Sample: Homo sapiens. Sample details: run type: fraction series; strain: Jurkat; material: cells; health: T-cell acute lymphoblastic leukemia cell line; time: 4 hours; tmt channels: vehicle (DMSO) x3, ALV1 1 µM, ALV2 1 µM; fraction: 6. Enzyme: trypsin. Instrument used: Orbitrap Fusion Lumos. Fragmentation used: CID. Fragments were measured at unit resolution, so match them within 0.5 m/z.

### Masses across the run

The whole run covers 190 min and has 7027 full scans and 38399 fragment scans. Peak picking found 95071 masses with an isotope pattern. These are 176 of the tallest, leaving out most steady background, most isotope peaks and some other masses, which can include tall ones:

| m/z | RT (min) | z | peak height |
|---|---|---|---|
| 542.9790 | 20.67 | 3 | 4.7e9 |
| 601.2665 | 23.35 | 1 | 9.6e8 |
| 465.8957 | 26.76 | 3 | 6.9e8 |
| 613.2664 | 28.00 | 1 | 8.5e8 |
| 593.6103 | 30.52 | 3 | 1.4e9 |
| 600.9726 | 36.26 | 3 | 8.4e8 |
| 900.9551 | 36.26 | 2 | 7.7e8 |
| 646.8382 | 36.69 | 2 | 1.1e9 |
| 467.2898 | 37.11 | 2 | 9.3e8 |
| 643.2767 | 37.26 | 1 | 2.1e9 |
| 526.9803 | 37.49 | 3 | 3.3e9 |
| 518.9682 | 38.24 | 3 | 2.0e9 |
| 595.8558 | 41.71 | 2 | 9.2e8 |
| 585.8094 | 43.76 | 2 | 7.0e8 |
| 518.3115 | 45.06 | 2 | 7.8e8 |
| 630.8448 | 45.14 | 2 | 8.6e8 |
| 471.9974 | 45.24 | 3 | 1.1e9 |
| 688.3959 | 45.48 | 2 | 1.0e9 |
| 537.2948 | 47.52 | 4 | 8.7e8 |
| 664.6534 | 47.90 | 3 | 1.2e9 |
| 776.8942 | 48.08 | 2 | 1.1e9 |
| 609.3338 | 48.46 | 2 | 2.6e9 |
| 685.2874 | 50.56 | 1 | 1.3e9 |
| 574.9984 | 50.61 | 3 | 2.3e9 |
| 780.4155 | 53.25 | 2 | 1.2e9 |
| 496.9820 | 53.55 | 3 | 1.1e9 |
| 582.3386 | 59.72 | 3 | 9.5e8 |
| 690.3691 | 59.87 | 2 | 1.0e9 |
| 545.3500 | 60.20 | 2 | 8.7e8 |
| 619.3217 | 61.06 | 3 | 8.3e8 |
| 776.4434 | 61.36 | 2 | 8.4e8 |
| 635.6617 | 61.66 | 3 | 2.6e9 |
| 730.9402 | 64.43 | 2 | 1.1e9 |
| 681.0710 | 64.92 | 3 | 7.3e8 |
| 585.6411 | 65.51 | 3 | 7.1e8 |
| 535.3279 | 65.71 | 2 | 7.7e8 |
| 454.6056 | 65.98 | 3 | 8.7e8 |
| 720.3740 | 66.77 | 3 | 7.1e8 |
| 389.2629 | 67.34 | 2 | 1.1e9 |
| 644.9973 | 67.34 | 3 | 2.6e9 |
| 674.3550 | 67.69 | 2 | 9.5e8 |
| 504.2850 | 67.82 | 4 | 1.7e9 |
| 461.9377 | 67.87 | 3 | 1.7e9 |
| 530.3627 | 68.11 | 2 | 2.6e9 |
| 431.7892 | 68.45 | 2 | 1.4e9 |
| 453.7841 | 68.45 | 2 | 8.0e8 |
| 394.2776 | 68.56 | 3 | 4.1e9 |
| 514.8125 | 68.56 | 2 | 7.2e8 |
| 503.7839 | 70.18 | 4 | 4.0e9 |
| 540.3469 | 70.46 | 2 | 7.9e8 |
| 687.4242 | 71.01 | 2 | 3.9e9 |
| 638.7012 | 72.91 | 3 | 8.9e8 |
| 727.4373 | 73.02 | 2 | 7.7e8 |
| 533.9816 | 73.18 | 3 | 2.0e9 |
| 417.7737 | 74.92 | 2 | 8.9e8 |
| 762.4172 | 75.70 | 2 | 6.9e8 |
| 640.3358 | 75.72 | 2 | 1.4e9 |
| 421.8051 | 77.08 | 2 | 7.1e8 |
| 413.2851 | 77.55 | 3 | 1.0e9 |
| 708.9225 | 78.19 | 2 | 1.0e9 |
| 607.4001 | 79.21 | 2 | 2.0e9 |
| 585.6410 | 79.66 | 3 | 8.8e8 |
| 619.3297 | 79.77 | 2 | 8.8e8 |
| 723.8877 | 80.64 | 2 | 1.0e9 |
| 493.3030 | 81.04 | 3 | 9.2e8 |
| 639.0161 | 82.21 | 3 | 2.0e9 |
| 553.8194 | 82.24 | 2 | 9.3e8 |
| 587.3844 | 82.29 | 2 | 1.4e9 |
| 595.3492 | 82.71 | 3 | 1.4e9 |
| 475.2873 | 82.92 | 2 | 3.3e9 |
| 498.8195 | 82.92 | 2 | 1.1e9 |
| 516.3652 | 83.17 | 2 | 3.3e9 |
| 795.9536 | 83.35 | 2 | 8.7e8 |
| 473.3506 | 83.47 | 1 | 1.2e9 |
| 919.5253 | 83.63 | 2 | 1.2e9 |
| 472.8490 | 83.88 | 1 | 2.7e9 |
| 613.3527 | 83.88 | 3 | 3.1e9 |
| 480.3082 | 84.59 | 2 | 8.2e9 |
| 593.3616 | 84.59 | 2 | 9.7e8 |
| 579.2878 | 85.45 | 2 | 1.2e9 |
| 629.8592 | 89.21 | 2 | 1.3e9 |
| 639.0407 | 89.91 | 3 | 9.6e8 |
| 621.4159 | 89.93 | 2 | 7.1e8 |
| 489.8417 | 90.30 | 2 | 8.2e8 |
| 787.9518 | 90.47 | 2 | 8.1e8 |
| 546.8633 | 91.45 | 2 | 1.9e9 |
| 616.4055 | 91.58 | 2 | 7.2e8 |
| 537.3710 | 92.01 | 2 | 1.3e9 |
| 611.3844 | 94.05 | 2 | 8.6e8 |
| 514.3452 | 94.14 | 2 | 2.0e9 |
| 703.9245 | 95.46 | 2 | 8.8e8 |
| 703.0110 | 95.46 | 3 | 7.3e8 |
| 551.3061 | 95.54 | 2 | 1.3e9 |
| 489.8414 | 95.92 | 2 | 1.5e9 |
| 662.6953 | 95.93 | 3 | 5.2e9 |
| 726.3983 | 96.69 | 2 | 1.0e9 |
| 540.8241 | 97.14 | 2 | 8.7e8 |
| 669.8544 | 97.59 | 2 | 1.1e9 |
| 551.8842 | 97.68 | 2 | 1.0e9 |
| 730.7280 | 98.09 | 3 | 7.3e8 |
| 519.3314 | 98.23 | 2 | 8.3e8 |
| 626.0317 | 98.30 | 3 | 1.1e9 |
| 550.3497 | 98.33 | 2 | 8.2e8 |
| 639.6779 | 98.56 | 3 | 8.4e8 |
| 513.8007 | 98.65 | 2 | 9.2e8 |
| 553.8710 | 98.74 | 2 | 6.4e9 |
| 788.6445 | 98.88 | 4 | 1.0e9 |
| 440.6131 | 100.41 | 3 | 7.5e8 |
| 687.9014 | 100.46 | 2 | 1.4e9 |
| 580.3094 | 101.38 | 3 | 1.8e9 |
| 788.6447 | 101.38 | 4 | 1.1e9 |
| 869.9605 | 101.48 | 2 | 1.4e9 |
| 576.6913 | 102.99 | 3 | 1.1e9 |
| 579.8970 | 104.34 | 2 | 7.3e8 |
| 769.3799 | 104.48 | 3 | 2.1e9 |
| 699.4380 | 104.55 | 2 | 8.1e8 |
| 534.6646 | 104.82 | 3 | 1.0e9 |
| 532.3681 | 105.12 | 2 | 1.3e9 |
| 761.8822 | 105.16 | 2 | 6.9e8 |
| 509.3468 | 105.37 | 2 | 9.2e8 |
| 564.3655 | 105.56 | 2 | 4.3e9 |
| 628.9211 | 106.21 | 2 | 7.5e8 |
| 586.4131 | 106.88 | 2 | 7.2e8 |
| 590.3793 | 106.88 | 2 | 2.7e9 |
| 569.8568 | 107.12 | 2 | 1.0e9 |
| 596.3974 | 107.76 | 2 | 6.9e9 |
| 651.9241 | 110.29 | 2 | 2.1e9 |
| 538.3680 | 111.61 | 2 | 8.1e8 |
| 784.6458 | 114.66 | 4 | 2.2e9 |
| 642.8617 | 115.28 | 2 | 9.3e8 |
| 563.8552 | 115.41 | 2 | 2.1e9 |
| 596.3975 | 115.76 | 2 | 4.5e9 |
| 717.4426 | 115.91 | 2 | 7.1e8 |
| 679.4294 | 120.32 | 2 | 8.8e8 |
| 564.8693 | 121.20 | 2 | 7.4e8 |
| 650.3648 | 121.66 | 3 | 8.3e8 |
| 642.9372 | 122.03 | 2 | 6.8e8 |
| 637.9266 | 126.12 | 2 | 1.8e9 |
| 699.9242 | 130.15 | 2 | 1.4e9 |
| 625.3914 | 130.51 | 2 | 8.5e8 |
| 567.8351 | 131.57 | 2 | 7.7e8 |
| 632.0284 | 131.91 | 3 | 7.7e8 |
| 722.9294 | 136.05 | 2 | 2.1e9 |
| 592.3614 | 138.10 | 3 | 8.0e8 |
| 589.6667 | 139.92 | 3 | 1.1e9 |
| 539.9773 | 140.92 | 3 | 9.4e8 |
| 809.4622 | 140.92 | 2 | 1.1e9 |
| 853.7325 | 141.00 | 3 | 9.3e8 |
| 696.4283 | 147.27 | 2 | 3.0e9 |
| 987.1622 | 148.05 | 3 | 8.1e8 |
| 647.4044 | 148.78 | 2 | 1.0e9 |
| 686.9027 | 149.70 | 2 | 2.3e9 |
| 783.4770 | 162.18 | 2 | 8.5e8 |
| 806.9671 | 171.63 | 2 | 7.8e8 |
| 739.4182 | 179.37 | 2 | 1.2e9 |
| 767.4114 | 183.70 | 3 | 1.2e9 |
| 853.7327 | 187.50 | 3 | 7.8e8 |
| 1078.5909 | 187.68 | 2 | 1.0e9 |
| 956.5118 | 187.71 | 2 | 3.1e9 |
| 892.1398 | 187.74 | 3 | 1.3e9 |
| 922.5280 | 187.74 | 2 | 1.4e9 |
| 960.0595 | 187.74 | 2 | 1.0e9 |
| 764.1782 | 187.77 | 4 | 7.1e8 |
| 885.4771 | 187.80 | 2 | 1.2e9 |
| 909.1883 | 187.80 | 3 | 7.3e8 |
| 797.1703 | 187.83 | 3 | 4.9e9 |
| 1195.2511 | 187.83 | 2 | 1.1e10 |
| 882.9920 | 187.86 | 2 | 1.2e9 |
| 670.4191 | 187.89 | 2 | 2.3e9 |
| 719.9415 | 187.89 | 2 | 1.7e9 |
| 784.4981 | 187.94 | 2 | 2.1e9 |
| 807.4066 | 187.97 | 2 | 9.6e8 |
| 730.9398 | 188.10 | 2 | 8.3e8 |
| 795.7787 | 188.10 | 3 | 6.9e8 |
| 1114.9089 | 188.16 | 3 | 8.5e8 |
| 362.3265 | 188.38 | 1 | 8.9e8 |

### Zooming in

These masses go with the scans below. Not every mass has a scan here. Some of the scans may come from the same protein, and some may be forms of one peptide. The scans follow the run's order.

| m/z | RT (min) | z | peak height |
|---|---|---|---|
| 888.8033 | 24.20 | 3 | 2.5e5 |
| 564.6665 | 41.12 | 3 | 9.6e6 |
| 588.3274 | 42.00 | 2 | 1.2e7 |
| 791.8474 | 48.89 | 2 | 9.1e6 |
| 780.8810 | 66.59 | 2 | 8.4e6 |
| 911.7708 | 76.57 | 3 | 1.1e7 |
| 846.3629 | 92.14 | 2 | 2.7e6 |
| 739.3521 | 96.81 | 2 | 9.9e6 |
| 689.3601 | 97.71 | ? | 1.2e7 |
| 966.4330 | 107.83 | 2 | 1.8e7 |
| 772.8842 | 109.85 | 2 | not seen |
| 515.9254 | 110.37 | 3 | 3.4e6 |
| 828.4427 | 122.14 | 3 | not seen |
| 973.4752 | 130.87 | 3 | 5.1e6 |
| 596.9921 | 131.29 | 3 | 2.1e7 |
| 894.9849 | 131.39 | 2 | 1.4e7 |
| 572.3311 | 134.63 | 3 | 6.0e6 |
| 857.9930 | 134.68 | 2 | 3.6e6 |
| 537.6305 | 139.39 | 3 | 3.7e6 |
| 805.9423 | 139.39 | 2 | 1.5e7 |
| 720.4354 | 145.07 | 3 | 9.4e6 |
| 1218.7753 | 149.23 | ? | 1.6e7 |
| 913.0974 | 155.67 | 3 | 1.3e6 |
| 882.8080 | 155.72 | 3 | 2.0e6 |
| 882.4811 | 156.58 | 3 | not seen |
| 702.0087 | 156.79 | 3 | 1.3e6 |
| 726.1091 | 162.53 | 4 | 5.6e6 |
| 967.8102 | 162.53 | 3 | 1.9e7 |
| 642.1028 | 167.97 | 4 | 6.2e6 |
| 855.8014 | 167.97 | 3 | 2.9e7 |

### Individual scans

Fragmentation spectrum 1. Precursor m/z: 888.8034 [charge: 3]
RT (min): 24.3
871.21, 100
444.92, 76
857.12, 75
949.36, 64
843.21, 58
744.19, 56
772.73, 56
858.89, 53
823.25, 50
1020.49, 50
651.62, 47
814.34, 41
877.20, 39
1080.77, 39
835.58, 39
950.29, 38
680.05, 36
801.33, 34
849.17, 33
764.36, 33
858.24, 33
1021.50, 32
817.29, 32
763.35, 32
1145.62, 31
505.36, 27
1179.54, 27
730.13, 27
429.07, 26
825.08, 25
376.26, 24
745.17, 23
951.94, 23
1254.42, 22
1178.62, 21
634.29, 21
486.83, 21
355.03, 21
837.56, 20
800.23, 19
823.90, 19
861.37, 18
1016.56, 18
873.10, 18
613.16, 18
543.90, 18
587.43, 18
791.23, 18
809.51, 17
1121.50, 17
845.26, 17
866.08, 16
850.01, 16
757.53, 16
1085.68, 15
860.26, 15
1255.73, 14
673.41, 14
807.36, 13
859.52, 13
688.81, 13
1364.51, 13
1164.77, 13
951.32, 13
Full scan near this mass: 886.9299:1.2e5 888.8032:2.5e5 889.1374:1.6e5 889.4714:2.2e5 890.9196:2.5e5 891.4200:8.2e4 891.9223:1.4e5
Fragment annotation: 376.26 is y1 +K(tmt); 505.36 is y2 +E; 634.29 is y3 +E; 763.35 is y4 +E; 949.36 is y6 +GE; 1020.49 is y7 +A; 1121.50 is y8 +T; 1178.62 is y9 +G; 587.43 is b1 +(tmt)-K(tmt); 486.83 is b5++; 1085.68 is b6 +I; 651.62 is b8++ +SE; 680.05 is b9++ +G; 744.19 is b10++ +Q; 772.73 is b11++ +G; 823.25 is b12++ +T; 858.89 is b13++ +A; 951.94 is b15++ +GE; 1080.77 is b17++ +EE; 673.41 is y11-H2O++; 950.29 is y6 isotope; 1021.50 is y7 isotope
Assignment: (tmt)-K(tmt)QEAGISEGQGTAGEEEEK(tmt), probability 99%

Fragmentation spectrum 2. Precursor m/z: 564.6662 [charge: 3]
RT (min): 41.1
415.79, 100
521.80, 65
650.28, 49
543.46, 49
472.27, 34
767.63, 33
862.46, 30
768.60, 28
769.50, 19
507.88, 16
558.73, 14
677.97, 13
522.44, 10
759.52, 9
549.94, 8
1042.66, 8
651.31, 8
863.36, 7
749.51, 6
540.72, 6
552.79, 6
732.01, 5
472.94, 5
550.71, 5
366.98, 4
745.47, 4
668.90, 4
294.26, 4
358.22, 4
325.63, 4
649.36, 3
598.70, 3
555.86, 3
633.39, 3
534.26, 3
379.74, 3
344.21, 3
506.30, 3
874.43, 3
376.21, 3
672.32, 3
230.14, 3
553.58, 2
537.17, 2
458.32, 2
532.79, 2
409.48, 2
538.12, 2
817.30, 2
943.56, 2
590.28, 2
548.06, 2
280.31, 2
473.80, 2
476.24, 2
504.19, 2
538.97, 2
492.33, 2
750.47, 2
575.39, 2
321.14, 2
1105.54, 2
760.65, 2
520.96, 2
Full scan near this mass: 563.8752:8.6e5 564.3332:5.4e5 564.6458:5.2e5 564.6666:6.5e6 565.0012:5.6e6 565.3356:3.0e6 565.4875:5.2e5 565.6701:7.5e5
Fragment annotation: 650.28 is y6; 325.63 is y6++; 749.51 is y7 +V; 862.46 is y8 +L; 1105.54 is y10 +QD; 294.26 is b1++ +(tmt)-K(tmt); 358.22 is b2++ +Q; 415.79 is b3++ +D; 943.56 is b4 +L; 472.27 is b4++; 1042.66 is b5 +V; 521.80 is b5++; 649.36 is b8++ +PGT; 677.97 is b9++ +G; 759.52 is b10++ +Y; 668.90 is b9-H2O++; 558.73 is precursor-H2O+++; 651.31 is y6 isotope; 750.47 is y7 isotope; 863.36 is y8 isotope
Assignment: (tmt)-K(tmt)QDLVPGTGYR, probability 99%

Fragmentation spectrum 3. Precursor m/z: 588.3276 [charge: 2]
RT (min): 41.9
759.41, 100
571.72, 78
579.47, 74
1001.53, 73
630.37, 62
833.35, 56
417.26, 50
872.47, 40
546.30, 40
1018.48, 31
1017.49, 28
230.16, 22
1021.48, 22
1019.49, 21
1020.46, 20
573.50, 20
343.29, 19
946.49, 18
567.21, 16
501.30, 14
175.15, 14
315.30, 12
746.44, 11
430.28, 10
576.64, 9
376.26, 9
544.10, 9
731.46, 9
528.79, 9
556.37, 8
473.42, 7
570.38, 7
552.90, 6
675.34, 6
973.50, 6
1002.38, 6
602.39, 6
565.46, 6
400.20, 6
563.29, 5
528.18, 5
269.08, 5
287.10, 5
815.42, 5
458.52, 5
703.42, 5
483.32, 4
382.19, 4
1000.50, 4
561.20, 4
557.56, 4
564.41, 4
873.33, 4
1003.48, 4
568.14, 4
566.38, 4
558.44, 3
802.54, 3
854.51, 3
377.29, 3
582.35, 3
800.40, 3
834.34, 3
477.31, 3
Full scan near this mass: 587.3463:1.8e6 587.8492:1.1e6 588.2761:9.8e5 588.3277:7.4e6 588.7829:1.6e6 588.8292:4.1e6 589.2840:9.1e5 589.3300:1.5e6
Fragment annotation: 175.15 is y1 +R; 417.26 is y3 +LE; 546.30 is y4 +E; 675.34 is y5 +E; 746.44 is y6 +A; 833.35 is y7 +S; 343.29 is b1 +(tmt)-L; 430.28 is b2 +S; 501.30 is b3 +A; 630.37 is b4 +E; 759.41 is b5 +E; 872.47 is b6 +L; 1001.53 is b7 +E; 287.10 is y2-NH3; 400.20 is y3-NH3; 815.42 is y7-H2O; 483.32 is b3-H2O; 854.51 is b6-H2O; 315.30 is a1; 473.42 is a3; 602.39 is a4; 731.46 is a5; 973.50 is a7; 579.47 is precursor-H2O++; 834.34 is y7 isotope; 873.33 is b6 isotope; 1002.38 is b7 isotope
Assignment: (tmt)-LSAEELER, probability 99%

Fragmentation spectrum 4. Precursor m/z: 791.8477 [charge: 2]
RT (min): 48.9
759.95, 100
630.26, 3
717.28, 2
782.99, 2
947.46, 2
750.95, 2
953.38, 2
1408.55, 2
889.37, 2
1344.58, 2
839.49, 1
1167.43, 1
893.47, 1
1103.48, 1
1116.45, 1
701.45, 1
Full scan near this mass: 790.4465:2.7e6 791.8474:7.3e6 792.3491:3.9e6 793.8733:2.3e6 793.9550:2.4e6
Fragment annotation: 630.26 is y4; 953.38 is b5; 1116.45 is b6 +Y; 1408.55 is b8 +YE
Assignment: (tmt)-WTC(cam)M(ox)EYYER, probability 90%

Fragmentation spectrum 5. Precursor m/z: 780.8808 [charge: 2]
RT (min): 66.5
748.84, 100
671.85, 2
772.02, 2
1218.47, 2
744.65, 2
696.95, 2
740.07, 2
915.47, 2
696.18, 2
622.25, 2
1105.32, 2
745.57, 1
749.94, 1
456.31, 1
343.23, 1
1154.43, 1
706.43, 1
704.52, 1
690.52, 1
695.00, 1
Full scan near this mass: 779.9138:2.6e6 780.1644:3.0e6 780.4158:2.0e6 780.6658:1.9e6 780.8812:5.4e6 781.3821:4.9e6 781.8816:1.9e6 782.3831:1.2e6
Fragment annotation: 772.02 is precursor-H2O++
Assignment: (tmt)-LLSNM(ox)MC(cam)QYR, probability 35%; else (tmt)-LLSNMM(ox)C(cam)QYR, probability 25%; else another sequence or form, probability 40%
Localization is not certain.

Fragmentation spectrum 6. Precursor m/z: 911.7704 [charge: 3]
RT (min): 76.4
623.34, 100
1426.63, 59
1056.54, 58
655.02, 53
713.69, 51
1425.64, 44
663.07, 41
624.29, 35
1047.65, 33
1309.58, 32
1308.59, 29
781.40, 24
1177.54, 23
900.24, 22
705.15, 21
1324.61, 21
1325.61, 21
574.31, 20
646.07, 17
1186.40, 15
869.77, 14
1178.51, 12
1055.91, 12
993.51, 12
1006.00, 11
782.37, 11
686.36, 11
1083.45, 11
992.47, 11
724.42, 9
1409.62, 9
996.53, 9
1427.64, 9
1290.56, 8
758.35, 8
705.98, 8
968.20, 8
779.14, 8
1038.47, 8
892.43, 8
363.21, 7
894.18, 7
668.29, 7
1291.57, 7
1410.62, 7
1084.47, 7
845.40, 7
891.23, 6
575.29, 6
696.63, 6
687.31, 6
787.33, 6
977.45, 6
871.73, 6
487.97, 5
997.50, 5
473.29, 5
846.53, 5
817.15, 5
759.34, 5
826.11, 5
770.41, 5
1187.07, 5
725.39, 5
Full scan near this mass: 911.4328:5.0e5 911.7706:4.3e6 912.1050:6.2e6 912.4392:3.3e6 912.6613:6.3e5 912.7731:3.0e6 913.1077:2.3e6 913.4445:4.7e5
Fragment annotation: 363.21 is y3 +TSR; 623.34 is y5 +PY; 724.42 is y6 +T; 781.40 is y7 +G; 996.53 is y9 +SQ; 1083.45 is y10 +S; 1308.59 is y12 +PQ; 655.02 is y12++; 1409.62 is y13 +T; 779.14 is y14++ +F; 473.29 is b2 +(tmt)-QD; 574.31 is b3 +T; 758.35 is b5 +PS; 845.40 is b6 +S; 992.47 is b7 +F; 1177.54 is b9 +GQ; 1324.61 is b10 +F; 663.07 is b10++; 1425.64 is b11 +T; 713.69 is b11++; 826.11 is b13++ +PQ; 869.77 is b14++ +S; 1055.91 is b18++; 1186.40 is b20++ +PY; 892.43 is y8-NH3; 1290.56 is y12-H2O; 575.29 is b3 isotope; 624.29 is y5 isotope; 725.39 is y6 isotope; 759.34 is b5 isotope; 782.37 is y7 isotope; 997.50 is y9 isotope; 1084.47 is y10 isotope; 1178.51 is b9 isotope; 1325.61 is b10 isotope; 1410.62 is y13 isotope
Assignment: (tmt)-QDTPSSFGQFTPQSSQGTPYTSR, probability 99%

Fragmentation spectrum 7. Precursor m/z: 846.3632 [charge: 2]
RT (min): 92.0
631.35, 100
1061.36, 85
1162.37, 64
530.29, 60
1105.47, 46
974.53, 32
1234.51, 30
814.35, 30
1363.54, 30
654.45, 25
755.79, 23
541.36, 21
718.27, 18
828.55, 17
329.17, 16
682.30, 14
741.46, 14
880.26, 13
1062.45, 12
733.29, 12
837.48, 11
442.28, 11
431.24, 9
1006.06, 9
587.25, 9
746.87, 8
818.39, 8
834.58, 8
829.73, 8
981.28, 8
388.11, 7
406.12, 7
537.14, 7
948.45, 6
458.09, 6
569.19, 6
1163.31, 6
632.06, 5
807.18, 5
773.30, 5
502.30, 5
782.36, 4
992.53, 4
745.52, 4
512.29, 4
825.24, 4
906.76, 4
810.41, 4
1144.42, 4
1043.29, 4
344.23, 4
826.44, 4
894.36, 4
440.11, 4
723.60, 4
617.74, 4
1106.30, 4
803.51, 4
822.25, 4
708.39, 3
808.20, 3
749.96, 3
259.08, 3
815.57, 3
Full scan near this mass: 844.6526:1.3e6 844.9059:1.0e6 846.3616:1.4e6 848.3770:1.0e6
Fragment annotation: 329.17 is y2 +M(ox)Y; 458.09 is y3 +E; 587.25 is y4 +E; 718.27 is y5 +M; 1061.36 is y8 +PDM; 1162.37 is y9 +T; 344.23 is b1 +(tmt)-N; 431.24 is b2 +S; 530.29 is b3 +V; 631.35 is b4 +T; 974.53 is b7 +PDM; 1105.47 is b8 +M; 1234.51 is b9 +E; 1363.54 is b10 +E; 440.11 is y3-H2O; 569.19 is y4-H2O; 1043.29 is y8-H2O; 1144.42 is y9-H2O; 512.29 is b3-H2O; 502.30 is a3; 837.48 is precursor-H2O++; 1062.45 is y8 isotope; 1106.30 is b8 isotope; 1163.31 is y9 isotope
Assignment: (tmt)-NSVTPDMMEEM(ox)Y, probability 99%

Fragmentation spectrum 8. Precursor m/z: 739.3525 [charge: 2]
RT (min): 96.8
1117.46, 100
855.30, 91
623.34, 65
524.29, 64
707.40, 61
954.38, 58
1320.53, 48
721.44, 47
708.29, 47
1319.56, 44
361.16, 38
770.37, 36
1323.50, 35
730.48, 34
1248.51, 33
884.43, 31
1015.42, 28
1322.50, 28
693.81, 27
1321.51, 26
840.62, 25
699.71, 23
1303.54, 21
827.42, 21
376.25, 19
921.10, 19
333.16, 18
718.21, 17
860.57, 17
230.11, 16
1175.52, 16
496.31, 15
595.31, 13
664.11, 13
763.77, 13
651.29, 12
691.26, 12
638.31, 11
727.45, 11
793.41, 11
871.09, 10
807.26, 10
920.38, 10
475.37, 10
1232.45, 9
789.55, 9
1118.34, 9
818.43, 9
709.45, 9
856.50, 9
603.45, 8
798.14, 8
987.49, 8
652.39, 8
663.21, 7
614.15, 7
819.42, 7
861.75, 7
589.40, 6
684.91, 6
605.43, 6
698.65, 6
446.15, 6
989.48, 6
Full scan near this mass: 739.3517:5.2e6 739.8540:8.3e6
Fragment annotation: 651.29 is y6; 708.29 is y7 +G; 855.30 is y8 +F; 954.38 is y9 +V; 1117.46 is y10 +Y; 361.16 is b1 +(tmt)-M; 524.29 is b2 +Y; 623.34 is b3 +V; 770.37 is b4 +F; 827.42 is b5 +G; 884.43 is b6 +G; 1015.42 is b7 +M; 1175.52 is b8 +C(cam); 1232.45 is b9 +G; 1303.54 is b10 +A; 446.15 is y4-NH3; 691.26 is y7-NH3; 605.43 is b3-H2O; 333.16 is a1; 496.31 is a2; 595.31 is a3; 987.49 is a7; 730.48 is precursor-H2O++; 709.45 is y7 isotope; 856.50 is y8 isotope; 1118.34 is y10 isotope
Assignment: (tmt)-MYVFGGMC(cam)GAR, probability 99%

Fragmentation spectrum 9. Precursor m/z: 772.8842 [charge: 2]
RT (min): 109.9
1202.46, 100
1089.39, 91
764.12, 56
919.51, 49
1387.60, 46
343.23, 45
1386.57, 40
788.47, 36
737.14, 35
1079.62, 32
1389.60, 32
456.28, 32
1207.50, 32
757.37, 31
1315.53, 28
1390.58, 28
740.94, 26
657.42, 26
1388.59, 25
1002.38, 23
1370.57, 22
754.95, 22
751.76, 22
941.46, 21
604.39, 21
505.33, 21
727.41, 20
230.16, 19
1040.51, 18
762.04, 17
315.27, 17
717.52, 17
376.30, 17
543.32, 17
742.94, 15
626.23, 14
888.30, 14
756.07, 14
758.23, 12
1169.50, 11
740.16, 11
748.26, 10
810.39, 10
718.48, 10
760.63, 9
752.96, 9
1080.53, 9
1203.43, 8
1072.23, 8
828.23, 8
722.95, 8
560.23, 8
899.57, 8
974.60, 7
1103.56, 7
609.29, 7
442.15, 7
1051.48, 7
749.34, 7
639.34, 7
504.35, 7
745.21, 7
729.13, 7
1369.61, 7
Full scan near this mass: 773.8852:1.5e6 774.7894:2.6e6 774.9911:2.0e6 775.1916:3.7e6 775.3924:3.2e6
Fragment annotation: 626.23 is y4; 757.37 is y5 +M; 888.30 is y6 +M; 1002.38 is y7 +N; 1089.39 is y8 +S; 1202.46 is y9 +L; 343.23 is b1 +(tmt)-L; 456.28 is b2 +L; 543.32 is b3 +S; 657.42 is b4 +N; 788.47 is b5 +M; 919.51 is b6 +M; 1079.62 is b7 +C(cam); 1207.50 is b8 +Q; 1370.57 is b9 +Y; 609.29 is y4-NH3; 639.34 is b4-H2O; 315.27 is a1; 1051.48 is a7; 764.12 is precursor-H2O++; 758.23 is y5 isotope; 1080.53 is b7 isotope; 1203.43 is y9 isotope
Assignment: (tmt)-LLSNMMC(cam)QYR, probability 99%

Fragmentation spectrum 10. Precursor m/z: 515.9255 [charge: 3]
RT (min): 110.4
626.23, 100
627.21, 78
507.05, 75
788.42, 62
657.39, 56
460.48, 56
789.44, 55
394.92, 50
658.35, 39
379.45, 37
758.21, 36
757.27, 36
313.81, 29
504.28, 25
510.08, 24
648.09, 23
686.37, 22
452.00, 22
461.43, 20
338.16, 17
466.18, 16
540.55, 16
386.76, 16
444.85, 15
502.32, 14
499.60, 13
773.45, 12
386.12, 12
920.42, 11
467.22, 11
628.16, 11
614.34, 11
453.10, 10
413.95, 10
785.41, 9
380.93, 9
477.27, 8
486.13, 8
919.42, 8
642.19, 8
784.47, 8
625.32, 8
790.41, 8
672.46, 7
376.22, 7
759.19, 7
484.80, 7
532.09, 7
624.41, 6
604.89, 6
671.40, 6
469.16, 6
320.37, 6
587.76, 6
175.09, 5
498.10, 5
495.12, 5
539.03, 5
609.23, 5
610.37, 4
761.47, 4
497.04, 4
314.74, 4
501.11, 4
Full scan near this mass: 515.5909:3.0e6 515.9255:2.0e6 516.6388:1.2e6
Fragment annotation: 175.09 is y1 +R; 338.16 is y2 +Y; 466.18 is y3 +Q; 626.23 is y4 +C(cam); 313.81 is y4++; 757.27 is y5 +M; 379.45 is y5++; 444.85 is y6++ +M; 657.39 is b4; 788.42 is b5 +M; 394.92 is b5++; 919.42 is b6 +M; 460.48 is b6++; 540.55 is b7++ +C(cam); 609.23 is y4-NH3
Assignment: (tmt)-LLSNMMC(cam)QYR picked at isotope +1, probability 98%

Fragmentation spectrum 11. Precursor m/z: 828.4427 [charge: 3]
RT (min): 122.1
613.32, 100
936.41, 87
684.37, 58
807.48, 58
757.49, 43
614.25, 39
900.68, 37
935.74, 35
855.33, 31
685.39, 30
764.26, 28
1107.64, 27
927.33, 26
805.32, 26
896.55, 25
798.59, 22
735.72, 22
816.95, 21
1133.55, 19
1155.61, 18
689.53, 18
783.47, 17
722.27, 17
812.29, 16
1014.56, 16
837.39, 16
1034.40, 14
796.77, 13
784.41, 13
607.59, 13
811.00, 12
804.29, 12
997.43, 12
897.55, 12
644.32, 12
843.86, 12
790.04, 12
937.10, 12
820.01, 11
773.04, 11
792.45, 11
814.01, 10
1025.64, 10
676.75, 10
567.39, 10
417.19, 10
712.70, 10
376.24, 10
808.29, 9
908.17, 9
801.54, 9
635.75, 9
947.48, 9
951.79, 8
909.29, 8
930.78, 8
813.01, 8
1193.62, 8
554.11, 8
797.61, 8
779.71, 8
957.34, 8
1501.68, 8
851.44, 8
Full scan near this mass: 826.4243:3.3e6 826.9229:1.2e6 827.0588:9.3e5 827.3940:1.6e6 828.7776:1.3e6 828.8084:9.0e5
Fragment annotation: 417.19 is y3 +ELR; 613.32 is y5 +PV; 684.37 is y6 +A; 957.34 is y8 +C(cam)I; 1014.56 is y9 +G; 635.75 is y11++ +QQ; 783.47 is b5; 896.55 is b6 +I; 843.86 is b13++; 900.68 is b14++ +I; 936.41 is b15++ +A; 614.25 is y5 isotope; 685.39 is y6 isotope; 897.55 is b6 isotope
Assignment: (tmt)-SQPLQITDTQQGC(cam)IAPVELR, probability 99%

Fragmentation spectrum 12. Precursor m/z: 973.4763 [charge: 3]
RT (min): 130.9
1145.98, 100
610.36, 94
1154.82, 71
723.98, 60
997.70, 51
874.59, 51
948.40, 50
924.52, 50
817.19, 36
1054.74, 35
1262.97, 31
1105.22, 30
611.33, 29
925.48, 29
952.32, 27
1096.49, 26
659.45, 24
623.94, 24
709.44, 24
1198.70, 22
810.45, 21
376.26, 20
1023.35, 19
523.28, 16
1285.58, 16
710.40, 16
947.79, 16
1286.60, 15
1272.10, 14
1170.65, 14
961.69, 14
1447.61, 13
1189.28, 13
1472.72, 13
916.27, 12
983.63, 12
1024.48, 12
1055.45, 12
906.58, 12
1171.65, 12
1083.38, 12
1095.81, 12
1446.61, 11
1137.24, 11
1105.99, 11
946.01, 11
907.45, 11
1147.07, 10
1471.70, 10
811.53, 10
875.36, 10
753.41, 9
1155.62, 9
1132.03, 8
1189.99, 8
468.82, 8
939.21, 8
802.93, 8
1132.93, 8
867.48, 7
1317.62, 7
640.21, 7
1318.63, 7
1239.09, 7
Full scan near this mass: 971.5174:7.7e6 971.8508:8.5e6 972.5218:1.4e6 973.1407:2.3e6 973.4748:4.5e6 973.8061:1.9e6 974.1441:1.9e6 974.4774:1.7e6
Fragment annotation: 376.26 is y1 +K(tmt); 523.28 is y2 +F; 610.36 is y3 +S; 709.44 is y4 +V; 810.45 is y5 +T; 924.52 is y6 +N; 1170.65 is y8 +M(ox)V; 1285.58 is y9 +D; 1471.70 is y10 +W; 1083.38 is y16++; 640.21 is b4; 753.41 is b5 +L; 867.48 is b6 +N; 623.94 is b9++ +SYE; 1317.62 is b10 +A; 659.45 is b10++; 1446.61 is b11 +E; 723.98 is b11++; 817.19 is b12++ +W; 874.59 is b13++ +D; 948.40 is b14++ +M(ox); 997.70 is b15++ +V; 1054.74 is b16++ +N; 1105.22 is b17++ +T; 1154.82 is b18++ +V; 906.58 is y6-H2O; 1145.98 is b18-H2O++ or b18-NH3++; 611.33 is y3 isotope; 811.53 is y5 isotope; 925.48 is y6 isotope; 1171.65 is y8 isotope; 1286.60 is y9 isotope; 1318.63 is b10 isotope
Assignment: (tmt)-GSEHLNSYEAEWDM(ox)VNTVSFK(tmt) picked at isotope +1, probability 95%

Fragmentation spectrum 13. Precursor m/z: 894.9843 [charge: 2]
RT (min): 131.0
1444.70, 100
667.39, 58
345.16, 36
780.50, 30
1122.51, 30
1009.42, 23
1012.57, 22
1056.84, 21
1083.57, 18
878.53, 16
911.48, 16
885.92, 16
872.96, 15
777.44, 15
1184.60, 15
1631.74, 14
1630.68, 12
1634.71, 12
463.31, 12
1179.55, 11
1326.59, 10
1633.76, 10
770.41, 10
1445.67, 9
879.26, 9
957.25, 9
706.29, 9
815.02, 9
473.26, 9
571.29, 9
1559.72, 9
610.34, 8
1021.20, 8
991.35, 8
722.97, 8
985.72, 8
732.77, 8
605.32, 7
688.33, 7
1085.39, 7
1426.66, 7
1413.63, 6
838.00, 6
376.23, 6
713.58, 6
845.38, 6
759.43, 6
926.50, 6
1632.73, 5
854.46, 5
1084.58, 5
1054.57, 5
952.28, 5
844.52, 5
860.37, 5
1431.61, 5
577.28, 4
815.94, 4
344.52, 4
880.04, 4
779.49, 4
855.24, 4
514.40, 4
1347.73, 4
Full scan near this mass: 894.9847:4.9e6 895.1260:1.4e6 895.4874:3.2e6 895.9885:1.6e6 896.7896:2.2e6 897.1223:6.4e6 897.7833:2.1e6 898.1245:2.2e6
Fragment annotation: 376.23 is y1 +K(tmt); 463.31 is y2 +S; 610.34 is y3 +F; 667.39 is y4 +G; 780.50 is y5 +I; 911.48 is y6 +M; 1012.57 is y7 +T; 1083.57 is y8 +A; 1184.60 is y9 +T; 1347.73 is y10 +Y; 1444.70 is y11 +P; 722.97 is y11++; 345.16 is b1 +(tmt)-D; 605.32 is b3 +PY; 706.29 is b4 +T; 777.44 is b5 +A; 878.53 is b6 +T; 1009.42 is b7 +M; 1122.51 is b8 +I; 1179.55 is b9 +G; 1326.59 is b10 +F; 1413.63 is b11 +S; 1426.66 is y11-H2O; 688.33 is b4-H2O; 759.43 is b5-H2O; 860.37 is b6-H2O; 991.35 is b7-H2O; 577.28 is a3; 885.92 is precursor-H2O++; 1084.58 is y8 isotope; 1445.67 is y11 isotope
Assignment: (tmt)-DPYTATMIGFSK(tmt), probability 99%

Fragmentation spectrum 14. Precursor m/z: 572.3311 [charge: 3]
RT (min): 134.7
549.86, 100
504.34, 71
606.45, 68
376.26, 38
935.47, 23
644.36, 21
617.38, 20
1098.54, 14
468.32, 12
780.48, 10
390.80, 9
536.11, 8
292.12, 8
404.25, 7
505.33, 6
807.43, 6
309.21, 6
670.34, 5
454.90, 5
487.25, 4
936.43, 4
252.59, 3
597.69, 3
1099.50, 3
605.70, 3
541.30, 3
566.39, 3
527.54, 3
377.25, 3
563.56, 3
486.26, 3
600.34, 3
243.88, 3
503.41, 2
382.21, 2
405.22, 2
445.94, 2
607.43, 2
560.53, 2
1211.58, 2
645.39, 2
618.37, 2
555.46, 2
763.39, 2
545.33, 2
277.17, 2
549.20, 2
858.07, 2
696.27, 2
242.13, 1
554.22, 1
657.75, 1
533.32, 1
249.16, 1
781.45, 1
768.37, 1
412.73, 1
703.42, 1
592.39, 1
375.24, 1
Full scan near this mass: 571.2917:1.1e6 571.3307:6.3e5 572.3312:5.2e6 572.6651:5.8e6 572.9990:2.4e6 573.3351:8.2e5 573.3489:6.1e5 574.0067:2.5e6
Fragment annotation: 376.26 is y1 +K(tmt); 504.34 is y2 +Q; 252.59 is y2++; 617.38 is y3 +L; 309.21 is y3++; 780.48 is y4 +Y; 390.80 is y4++; 454.90 is y5++ +Q; 545.33 is b3 +(tmt)-DSL; 644.36 is b4 +V; 807.43 is b5 +Y; 935.47 is b6 +Q; 468.32 is b6++; 1098.54 is b7 +Y; 549.86 is b7++; 606.45 is b8++ +L; 670.34 is b9++ +Q; 486.26 is y2-H2O; 487.25 is y2-NH3; 600.34 is y3-NH3; 566.39 is precursor-H2O+++; 377.25 is y1 isotope; 505.33 is y2 isotope; 618.37 is y3 isotope; 645.39 is b4 isotope; 781.45 is y4 isotope; 936.43 is b6 isotope; 1099.50 is b7 isotope
Assignment: (tmt)-DSLVYQYLQK(tmt), probability 99%

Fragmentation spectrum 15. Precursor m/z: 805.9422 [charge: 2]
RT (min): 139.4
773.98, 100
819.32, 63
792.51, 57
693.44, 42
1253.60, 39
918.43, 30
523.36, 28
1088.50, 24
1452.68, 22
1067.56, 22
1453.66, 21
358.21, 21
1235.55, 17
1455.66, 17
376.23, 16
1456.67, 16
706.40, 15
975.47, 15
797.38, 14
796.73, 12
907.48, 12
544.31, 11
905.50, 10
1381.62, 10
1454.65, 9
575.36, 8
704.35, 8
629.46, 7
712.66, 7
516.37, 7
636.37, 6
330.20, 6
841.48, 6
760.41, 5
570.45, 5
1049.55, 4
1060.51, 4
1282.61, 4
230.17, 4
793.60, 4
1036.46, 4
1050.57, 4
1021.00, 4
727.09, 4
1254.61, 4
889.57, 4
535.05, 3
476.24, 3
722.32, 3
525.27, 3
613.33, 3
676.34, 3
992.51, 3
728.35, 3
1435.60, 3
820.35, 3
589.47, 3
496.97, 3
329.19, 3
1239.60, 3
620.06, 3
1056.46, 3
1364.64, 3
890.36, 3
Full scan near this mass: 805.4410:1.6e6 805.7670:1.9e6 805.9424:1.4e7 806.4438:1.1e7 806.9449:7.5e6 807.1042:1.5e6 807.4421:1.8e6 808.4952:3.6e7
Fragment annotation: 376.23 is y1 +K(tmt); 523.36 is y2 +F; 636.37 is y3 +I; 693.44 is y4 +G; 792.51 is y5 +V; 907.48 is y6 +D; 1067.56 is y7 +C(cam); 1253.60 is y8 +W; 358.21 is b1 +(tmt)-Q; 544.31 is b2 +W; 704.35 is b3 +C(cam); 819.32 is b4 +D; 918.43 is b5 +V; 975.47 is b6 +G; 1088.50 is b7 +I; 1235.55 is b8 +F; 889.57 is y6-H2O; 1049.55 is y7-H2O; 525.27 is y7-H2O++; 330.20 is a1; 516.37 is a2; 676.34 is a3; 1060.51 is a7; 796.73 is precursor-H2O++; 793.60 is y5 isotope; 820.35 is b4 isotope; 1254.61 is y8 isotope
Assignment: (tmt)-QWC(cam)DVGIFK(tmt), probability 99%

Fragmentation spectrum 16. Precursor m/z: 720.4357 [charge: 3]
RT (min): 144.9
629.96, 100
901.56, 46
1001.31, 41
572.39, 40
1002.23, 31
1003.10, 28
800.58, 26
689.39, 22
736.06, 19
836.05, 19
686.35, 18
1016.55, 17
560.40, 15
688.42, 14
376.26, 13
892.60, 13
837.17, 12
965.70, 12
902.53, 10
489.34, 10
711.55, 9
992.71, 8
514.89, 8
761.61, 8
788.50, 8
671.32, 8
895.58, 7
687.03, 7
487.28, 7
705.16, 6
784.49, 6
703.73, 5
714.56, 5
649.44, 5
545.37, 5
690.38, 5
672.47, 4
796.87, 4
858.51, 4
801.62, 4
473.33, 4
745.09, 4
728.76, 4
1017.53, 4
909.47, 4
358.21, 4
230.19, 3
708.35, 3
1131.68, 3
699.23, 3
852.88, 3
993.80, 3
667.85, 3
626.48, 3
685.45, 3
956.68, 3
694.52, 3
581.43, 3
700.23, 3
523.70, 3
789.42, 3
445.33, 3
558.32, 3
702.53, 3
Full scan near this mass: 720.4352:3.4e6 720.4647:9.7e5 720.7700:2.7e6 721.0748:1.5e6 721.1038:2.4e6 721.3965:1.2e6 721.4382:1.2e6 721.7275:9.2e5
Fragment annotation: 376.26 is y1 +K(tmt); 489.34 is y2 +L; 560.40 is y3 +A; 689.39 is y4 +E; 788.50 is y5 +V; 1016.55 is y7 +DL; 1131.68 is y8 +N(deam); 745.09 is y9++ +K(tmt); 487.28 is b2 +(tmt)-QE; 558.32 is b3 +A; 514.89 is b5++ +LK(tmt); 572.39 is b6++ +N(deam); 629.96 is b7++ +D; 686.35 is b8++ +L; 800.58 is b10++ +VE; 836.05 is b11++ +A; 736.06 is b9++ or y9-H2O++; 892.60 is b12++ or y12-H2O++; 901.56 is y6 or y12++; 690.38 is y4 isotope; 789.42 is y5 isotope; 1017.53 is y7 isotope
Assignment: (tmt)-QEALK(tmt)N(deam)DLVEALK(tmt), probability 98%

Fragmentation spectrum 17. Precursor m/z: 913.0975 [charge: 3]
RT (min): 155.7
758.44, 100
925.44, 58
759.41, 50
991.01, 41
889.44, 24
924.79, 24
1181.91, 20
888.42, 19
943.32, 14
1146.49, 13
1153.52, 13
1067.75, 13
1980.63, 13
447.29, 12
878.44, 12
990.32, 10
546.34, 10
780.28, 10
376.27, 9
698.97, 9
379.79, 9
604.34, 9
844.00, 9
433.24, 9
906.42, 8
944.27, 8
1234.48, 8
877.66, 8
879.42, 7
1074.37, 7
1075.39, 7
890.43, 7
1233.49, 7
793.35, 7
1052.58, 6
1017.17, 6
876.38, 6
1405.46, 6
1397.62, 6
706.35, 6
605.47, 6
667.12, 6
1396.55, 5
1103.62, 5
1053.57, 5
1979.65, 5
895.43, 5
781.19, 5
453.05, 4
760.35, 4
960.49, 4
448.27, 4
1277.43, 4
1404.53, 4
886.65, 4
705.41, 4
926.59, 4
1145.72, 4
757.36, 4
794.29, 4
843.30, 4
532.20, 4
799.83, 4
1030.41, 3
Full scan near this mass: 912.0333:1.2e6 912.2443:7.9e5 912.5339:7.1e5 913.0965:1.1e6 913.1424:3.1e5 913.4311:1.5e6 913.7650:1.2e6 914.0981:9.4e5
Fragment annotation: 376.27 is y1 +K(tmt); 447.29 is y2 +A; 546.34 is y3 +V; 758.44 is y5 +PD; 379.79 is y5++; 889.44 is y6 +M; 1052.58 is y7 +Y; 706.35 is b4; 793.35 is b5 +S; 906.42 is b6 +L; 1233.49 is b9 +PTE; 1396.55 is b10 +Y; 698.97 is b10++; 843.30 is b12++ +C(cam)E; 924.79 is b13++ +Y; 990.32 is b14++ +M; 1181.91 is b18++; 888.42 is b6-H2O; 878.44 is a6; 448.27 is y2 isotope; 759.41 is y5 isotope; 794.29 is b5 isotope; 890.43 is y6 isotope; 1053.57 is y7 isotope
Assignment: (tmt)-C(cam)GVC(cam)SLPTEYC(cam)EYMPDVAK(tmt), probability 99%

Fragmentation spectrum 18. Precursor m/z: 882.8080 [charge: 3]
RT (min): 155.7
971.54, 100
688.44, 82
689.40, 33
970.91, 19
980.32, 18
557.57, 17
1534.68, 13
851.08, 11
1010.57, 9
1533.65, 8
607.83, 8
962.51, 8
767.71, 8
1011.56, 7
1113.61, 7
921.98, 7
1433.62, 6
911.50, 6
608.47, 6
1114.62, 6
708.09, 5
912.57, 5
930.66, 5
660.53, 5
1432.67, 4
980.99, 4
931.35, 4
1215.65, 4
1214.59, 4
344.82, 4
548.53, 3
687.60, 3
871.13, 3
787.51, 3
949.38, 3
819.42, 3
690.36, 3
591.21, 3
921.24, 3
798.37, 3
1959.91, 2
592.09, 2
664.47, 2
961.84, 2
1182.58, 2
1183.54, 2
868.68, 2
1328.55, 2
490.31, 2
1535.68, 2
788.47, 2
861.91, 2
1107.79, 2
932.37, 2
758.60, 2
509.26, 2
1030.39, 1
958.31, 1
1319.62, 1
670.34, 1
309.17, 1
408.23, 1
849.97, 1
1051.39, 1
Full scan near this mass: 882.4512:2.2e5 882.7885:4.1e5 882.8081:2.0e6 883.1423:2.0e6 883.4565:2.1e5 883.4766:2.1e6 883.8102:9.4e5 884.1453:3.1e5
Fragment annotation: 490.31 is y3 +GGK(tmt); 591.21 is y4 +T; 688.44 is y5 +P; 344.82 is y5++; 787.51 is y6 +V; 1113.61 is y9 +PQT; 557.57 is y9++; 1214.59 is y10 +T; 607.83 is y10++; 819.42 is y14++; 798.37 is b4; 911.50 is b5 +I; 1010.57 is b6 +V; 1182.58 is b8 +N(deam)G; 1432.67 is b10 +SY; 1533.65 is b11 +T; 930.66 is b14++ +PQT; 980.32 is b15++ +V; 871.13 is b13-H2O++; 970.91 is b15-H2O++; 788.47 is y6 isotope; 1011.56 is b6 isotope; 1114.62 is y9 isotope; 1183.54 is b8 isotope
Assignment: (tmt)-YYELIVN(deam)GSYTPQTVPTGGK(tmt), probability 95%

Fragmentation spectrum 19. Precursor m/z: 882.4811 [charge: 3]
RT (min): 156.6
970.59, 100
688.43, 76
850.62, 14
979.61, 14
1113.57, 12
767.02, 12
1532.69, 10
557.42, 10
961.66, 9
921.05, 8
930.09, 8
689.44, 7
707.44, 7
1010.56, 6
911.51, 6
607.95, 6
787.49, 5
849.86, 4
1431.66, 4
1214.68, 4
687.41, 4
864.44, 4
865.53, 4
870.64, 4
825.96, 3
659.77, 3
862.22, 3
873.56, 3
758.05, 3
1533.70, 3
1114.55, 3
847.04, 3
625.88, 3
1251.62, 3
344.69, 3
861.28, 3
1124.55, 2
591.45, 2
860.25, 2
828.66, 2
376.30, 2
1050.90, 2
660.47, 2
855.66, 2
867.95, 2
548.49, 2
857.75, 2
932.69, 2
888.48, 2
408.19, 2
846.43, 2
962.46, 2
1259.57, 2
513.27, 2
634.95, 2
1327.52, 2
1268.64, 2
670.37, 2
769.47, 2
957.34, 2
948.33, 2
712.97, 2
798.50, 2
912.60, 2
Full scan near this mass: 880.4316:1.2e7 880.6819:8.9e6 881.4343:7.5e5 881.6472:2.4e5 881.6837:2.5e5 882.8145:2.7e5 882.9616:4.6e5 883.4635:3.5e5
Relative to scan 18, this peptide measures about 0.98 Da lighter. The peaks in common include scan 18's y4, y5, y5++, y6, y9, y9++, y10 and y10++.
Fragment annotation: 376.30 is y1 +K(tmt); 591.45 is y4 +TGG; 688.43 is y5 +P; 344.69 is y5++; 787.49 is y6 +V; 888.48 is y7 +T; 1113.57 is y9 +PQ; 557.42 is y9++; 1214.68 is y10 +T; 607.95 is y10++; 867.95 is y15++; 911.51 is b5; 1010.56 is b6 +V; 1124.55 is b7 +N; 1268.64 is b9 +GS; 1431.66 is b10 +Y; 1532.69 is b11 +T; 767.02 is b11++; 930.09 is b14++ +PQT; 979.61 is b15++ +V; 1251.62 is b9-NH3; 707.44 is b10-H2O++; 758.05 is b11-H2O++; 921.05 is b14-H2O++; 970.59 is b15-H2O++; 912.60 is b5 isotope; 1114.55 is y9 isotope; 1533.70 is b11 isotope
Assignment: (tmt)-YYELIVNGSYTPQTVPTGGK(tmt), probability 99%

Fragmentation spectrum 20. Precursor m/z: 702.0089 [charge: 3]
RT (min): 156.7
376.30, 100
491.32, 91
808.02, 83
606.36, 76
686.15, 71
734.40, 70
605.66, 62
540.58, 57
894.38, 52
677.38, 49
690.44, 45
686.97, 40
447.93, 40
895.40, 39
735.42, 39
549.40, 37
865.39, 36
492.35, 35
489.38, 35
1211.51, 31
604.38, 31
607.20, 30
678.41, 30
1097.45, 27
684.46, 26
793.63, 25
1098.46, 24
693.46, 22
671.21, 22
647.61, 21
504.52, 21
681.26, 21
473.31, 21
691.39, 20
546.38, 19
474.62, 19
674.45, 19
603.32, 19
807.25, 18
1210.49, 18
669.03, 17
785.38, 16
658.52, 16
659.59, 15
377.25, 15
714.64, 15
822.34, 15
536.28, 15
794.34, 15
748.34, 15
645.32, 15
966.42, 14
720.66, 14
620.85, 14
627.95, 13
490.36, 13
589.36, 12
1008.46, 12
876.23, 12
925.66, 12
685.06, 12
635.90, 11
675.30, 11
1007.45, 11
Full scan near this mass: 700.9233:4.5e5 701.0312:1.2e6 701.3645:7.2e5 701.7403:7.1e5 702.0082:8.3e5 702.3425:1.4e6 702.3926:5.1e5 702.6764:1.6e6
Fragment annotation: 376.30 is y1 +K(tmt); 491.32 is y2 +D; 677.38 is y3 +W; 734.40 is y4 +G; 894.38 is y5 +C(cam); 447.93 is y5++; 1007.45 is y6 +I; 604.38 is b4; 822.34 is b6 +SM; 966.42 is b8 +GS; 1097.45 is b9 +M; 549.40 is b9++; 1210.49 is b10 +I; 605.66 is b10++; 686.15 is b11++ +C(cam); 714.64 is b12++ +G; 473.31 is y2-H2O or b3-H2O; 807.25 is y12++ or b13++; 377.25 is y1 isotope; 492.35 is y2 isotope; 735.42 is y4 isotope
Assignment: (tmt)-GM(ox)GLSMGSMIC(cam)GWDK(tmt), probability 75%; else (tmt)-GMGLSM(ox)GSMIC(cam)GWDK(tmt), probability 20%
Localization is not certain.

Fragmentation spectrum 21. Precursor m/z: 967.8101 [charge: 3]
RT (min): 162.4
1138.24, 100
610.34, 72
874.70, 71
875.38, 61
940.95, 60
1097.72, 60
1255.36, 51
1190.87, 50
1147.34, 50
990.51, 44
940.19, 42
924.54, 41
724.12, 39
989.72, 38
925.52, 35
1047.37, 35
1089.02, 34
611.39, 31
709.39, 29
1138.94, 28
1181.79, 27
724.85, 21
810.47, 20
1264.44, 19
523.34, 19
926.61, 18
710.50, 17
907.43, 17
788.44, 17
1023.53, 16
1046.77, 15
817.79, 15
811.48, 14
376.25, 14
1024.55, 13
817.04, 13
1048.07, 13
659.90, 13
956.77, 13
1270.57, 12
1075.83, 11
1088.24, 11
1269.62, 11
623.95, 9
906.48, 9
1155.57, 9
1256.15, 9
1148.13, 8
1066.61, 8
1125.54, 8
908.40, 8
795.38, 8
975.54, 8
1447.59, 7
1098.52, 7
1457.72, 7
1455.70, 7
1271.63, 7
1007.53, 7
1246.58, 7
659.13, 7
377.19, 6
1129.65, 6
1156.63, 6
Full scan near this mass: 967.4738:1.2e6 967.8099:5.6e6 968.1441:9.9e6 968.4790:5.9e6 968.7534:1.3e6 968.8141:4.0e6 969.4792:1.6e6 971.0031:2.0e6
Fragment annotation: 376.25 is y1 +K(tmt); 523.34 is y2 +F; 610.34 is y3 +S; 709.39 is y4 +V; 810.47 is y5 +T; 924.54 is y6 +N; 1023.53 is y7 +V; 1269.62 is y9 +DM; 1455.70 is y10 +W; 1264.44 is y19++; 1246.58 is b9; 623.95 is b9++; 659.13 is b10++ +A; 724.12 is b11++ +E; 817.04 is b12++ +W; 874.70 is b13++ +D; 940.19 is b14++ +M; 989.72 is b15++ +V; 1046.77 is b16++ +N; 906.48 is y6-H2O; 907.43 is y6-NH3; 611.39 is y3 isotope; 710.50 is y4 isotope; 908.40 is y6-NH3 isotope; 1024.55 is y7 isotope
Assignment: (tmt)-GSEHLNSYEAEWDMVNTVSFK(tmt), probability 99%

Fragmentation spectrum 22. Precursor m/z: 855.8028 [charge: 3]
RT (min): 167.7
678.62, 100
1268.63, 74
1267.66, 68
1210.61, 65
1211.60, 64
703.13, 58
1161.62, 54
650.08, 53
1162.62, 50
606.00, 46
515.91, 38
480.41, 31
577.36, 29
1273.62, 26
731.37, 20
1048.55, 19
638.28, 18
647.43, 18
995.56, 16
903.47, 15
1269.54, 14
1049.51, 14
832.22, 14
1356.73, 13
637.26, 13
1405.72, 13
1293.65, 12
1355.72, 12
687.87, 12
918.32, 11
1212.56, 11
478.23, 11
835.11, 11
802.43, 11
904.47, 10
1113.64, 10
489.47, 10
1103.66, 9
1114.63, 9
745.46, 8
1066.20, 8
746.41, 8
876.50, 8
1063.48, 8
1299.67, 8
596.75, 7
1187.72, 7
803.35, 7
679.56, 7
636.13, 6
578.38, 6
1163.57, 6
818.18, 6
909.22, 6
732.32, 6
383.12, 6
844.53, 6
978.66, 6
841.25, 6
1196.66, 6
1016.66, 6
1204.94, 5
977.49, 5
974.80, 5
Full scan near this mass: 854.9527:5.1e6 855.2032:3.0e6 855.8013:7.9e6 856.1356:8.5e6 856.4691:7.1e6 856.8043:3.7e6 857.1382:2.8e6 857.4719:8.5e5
Fragment annotation: 731.37 is y6; 802.43 is y7 +A; 903.47 is y8 +T; 1113.64 is y10 +PI; 1210.61 is y11 +P; 606.00 is y11++; 1267.66 is y12 +G; 703.13 is y13++ +H; 478.23 is b2 +(tmt)-TF; 577.36 is b3 +V; 745.46 is b5 +PA; 876.50 is b6 +M; 977.49 is b7 +T; 489.47 is b7++; 1048.55 is b8 +A; 1161.62 is b9 +I; 650.08 is b10++ +H; 1355.72 is b11 +G; 678.62 is b11++; 832.22 is b14++ +PPI; 918.32 is b16++ +TA; 596.75 is y11-H2O++; 909.22 is b16-H2O++; 578.38 is b3 isotope; 732.32 is y6 isotope; 803.35 is y7 isotope; 904.47 is y8 isotope; 1049.51 is b8 isotope; 1114.63 is y10 isotope; 1162.62 is b9 isotope
Assignment: (tmt)-TFVPAMTAIHGPPITAPVVC(cam)TR, probability 99%

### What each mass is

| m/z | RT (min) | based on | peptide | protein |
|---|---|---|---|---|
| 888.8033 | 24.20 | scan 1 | (tmt)-K(tmt)QEAGISEGQGTAGEEEEK(tmt) | DENR |
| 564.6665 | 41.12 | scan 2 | (tmt)-K(tmt)QDLVPGTGYR | HCFC2 |
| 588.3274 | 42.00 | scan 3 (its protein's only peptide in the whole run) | (tmt)-LSAEELER | CWC25 (rests on one peptide) |
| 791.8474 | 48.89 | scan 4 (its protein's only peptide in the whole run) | (tmt)-WTC(cam)M(ox)EYYER | TSC22D2 (rests on one peptide) |
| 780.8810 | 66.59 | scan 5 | (tmt)-LLSNM(ox)MC(cam)QYR (only a guess) | PSMB8, if the peptide is right |
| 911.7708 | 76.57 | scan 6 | (tmt)-QDTPSSFGQFTPQSSQGTPYTSR | SETD1A |
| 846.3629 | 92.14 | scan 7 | (tmt)-NSVTPDMMEEM(ox)Y | RPL5 |
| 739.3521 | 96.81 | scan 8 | (tmt)-MYVFGGMC(cam)GAR | HCFC2 |
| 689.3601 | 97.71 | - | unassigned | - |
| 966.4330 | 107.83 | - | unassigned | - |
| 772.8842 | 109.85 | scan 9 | (tmt)-LLSNMMC(cam)QYR | PSMB8 |
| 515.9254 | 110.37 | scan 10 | (tmt)-LLSNMMC(cam)QYR picked at isotope +1 | PSMB8 |
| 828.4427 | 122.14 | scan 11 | (tmt)-SQPLQITDTQQGC(cam)IAPVELR | NHLRC2 |
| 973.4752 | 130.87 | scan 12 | (tmt)-GSEHLNSYEAEWDM(ox)VNTVSFK(tmt) picked at isotope +1 | TBC1D15 |
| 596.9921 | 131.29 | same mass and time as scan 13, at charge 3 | (tmt)-DPYTATMIGFSK(tmt) | TBC1D15 |
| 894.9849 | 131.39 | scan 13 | (tmt)-DPYTATMIGFSK(tmt) | TBC1D15 |
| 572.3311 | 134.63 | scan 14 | (tmt)-DSLVYQYLQK(tmt) | NHLRC2 |
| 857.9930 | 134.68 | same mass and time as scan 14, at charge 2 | (tmt)-DSLVYQYLQK(tmt) | NHLRC2 |
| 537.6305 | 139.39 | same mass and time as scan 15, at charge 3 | (tmt)-QWC(cam)DVGIFK(tmt) | HCFC2 |
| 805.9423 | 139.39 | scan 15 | (tmt)-QWC(cam)DVGIFK(tmt) | HCFC2 |
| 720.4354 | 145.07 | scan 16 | (tmt)-QEALK(tmt)N(deam)DLVEALK(tmt) | CAPZB |
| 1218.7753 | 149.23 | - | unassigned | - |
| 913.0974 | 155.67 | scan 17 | (tmt)-C(cam)GVC(cam)SLPTEYC(cam)EYMPDVAK(tmt) | DENR |
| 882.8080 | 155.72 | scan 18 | (tmt)-YYELIVN(deam)GSYTPQTVPTGGK(tmt) | SETD1A |
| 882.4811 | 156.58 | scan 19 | (tmt)-YYELIVNGSYTPQTVPTGGK(tmt) | SETD1A |
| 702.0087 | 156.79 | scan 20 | (tmt)-GM(ox)GLSMGSMIC(cam)GWDK(tmt) (site uncertain) | PSMB8 |
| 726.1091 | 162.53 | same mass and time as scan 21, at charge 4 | (tmt)-GSEHLNSYEAEWDMVNTVSFK(tmt) | TBC1D15 |
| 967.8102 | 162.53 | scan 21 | (tmt)-GSEHLNSYEAEWDMVNTVSFK(tmt) | TBC1D15 |
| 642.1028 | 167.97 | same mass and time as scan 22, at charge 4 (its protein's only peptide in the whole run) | (tmt)-TFVPAMTAIHGPPITAPVVC(cam)TR | MED15 (rests on one peptide) |
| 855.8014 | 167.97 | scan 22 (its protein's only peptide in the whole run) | (tmt)-TFVPAMTAIHGPPITAPVVC(cam)TR | MED15 (rests on one peptide) |

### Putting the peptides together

- Scans 1 and 17: 2 peptides of Density-regulated protein (DENR, O43583). These scans cover residues 34-52 and 75-93 of its 198 residues.
- Scans 2, 8 and 15: 3 peptides of Host cell factor 2 (HCFC2, Q9Y5Z7). These scans cover residues 208-218, 597-605 and 640-650 of its 792 residues.
- Scans 6, 18 and 19: 2 peptides of Histone-lysine N-methyltransferase SETD1A (SETD1A, O15047). These scans cover residues 179-198 and 254-276 of its 1707 residues.
- Scans 9, 10 and 20: 2 peptides of Proteasome subunit beta type-8 (PSMB8, P28062). These scans cover residues 154-178 of its 276 residues. Scan 5 may belong here too.
- Scans 11 and 14: 2 peptides of NHL repeat-containing protein 2 (NHLRC2, Q8NBF2). These scans cover residues 35-44 and 704-723 of its 726 residues.
- Scans 12, 13 and 21: 2 peptides of TBC1 domain family member 15 (TBC1D15, Q8TC07). These scans cover residues 87-107 and 241-252 of its 691 residues.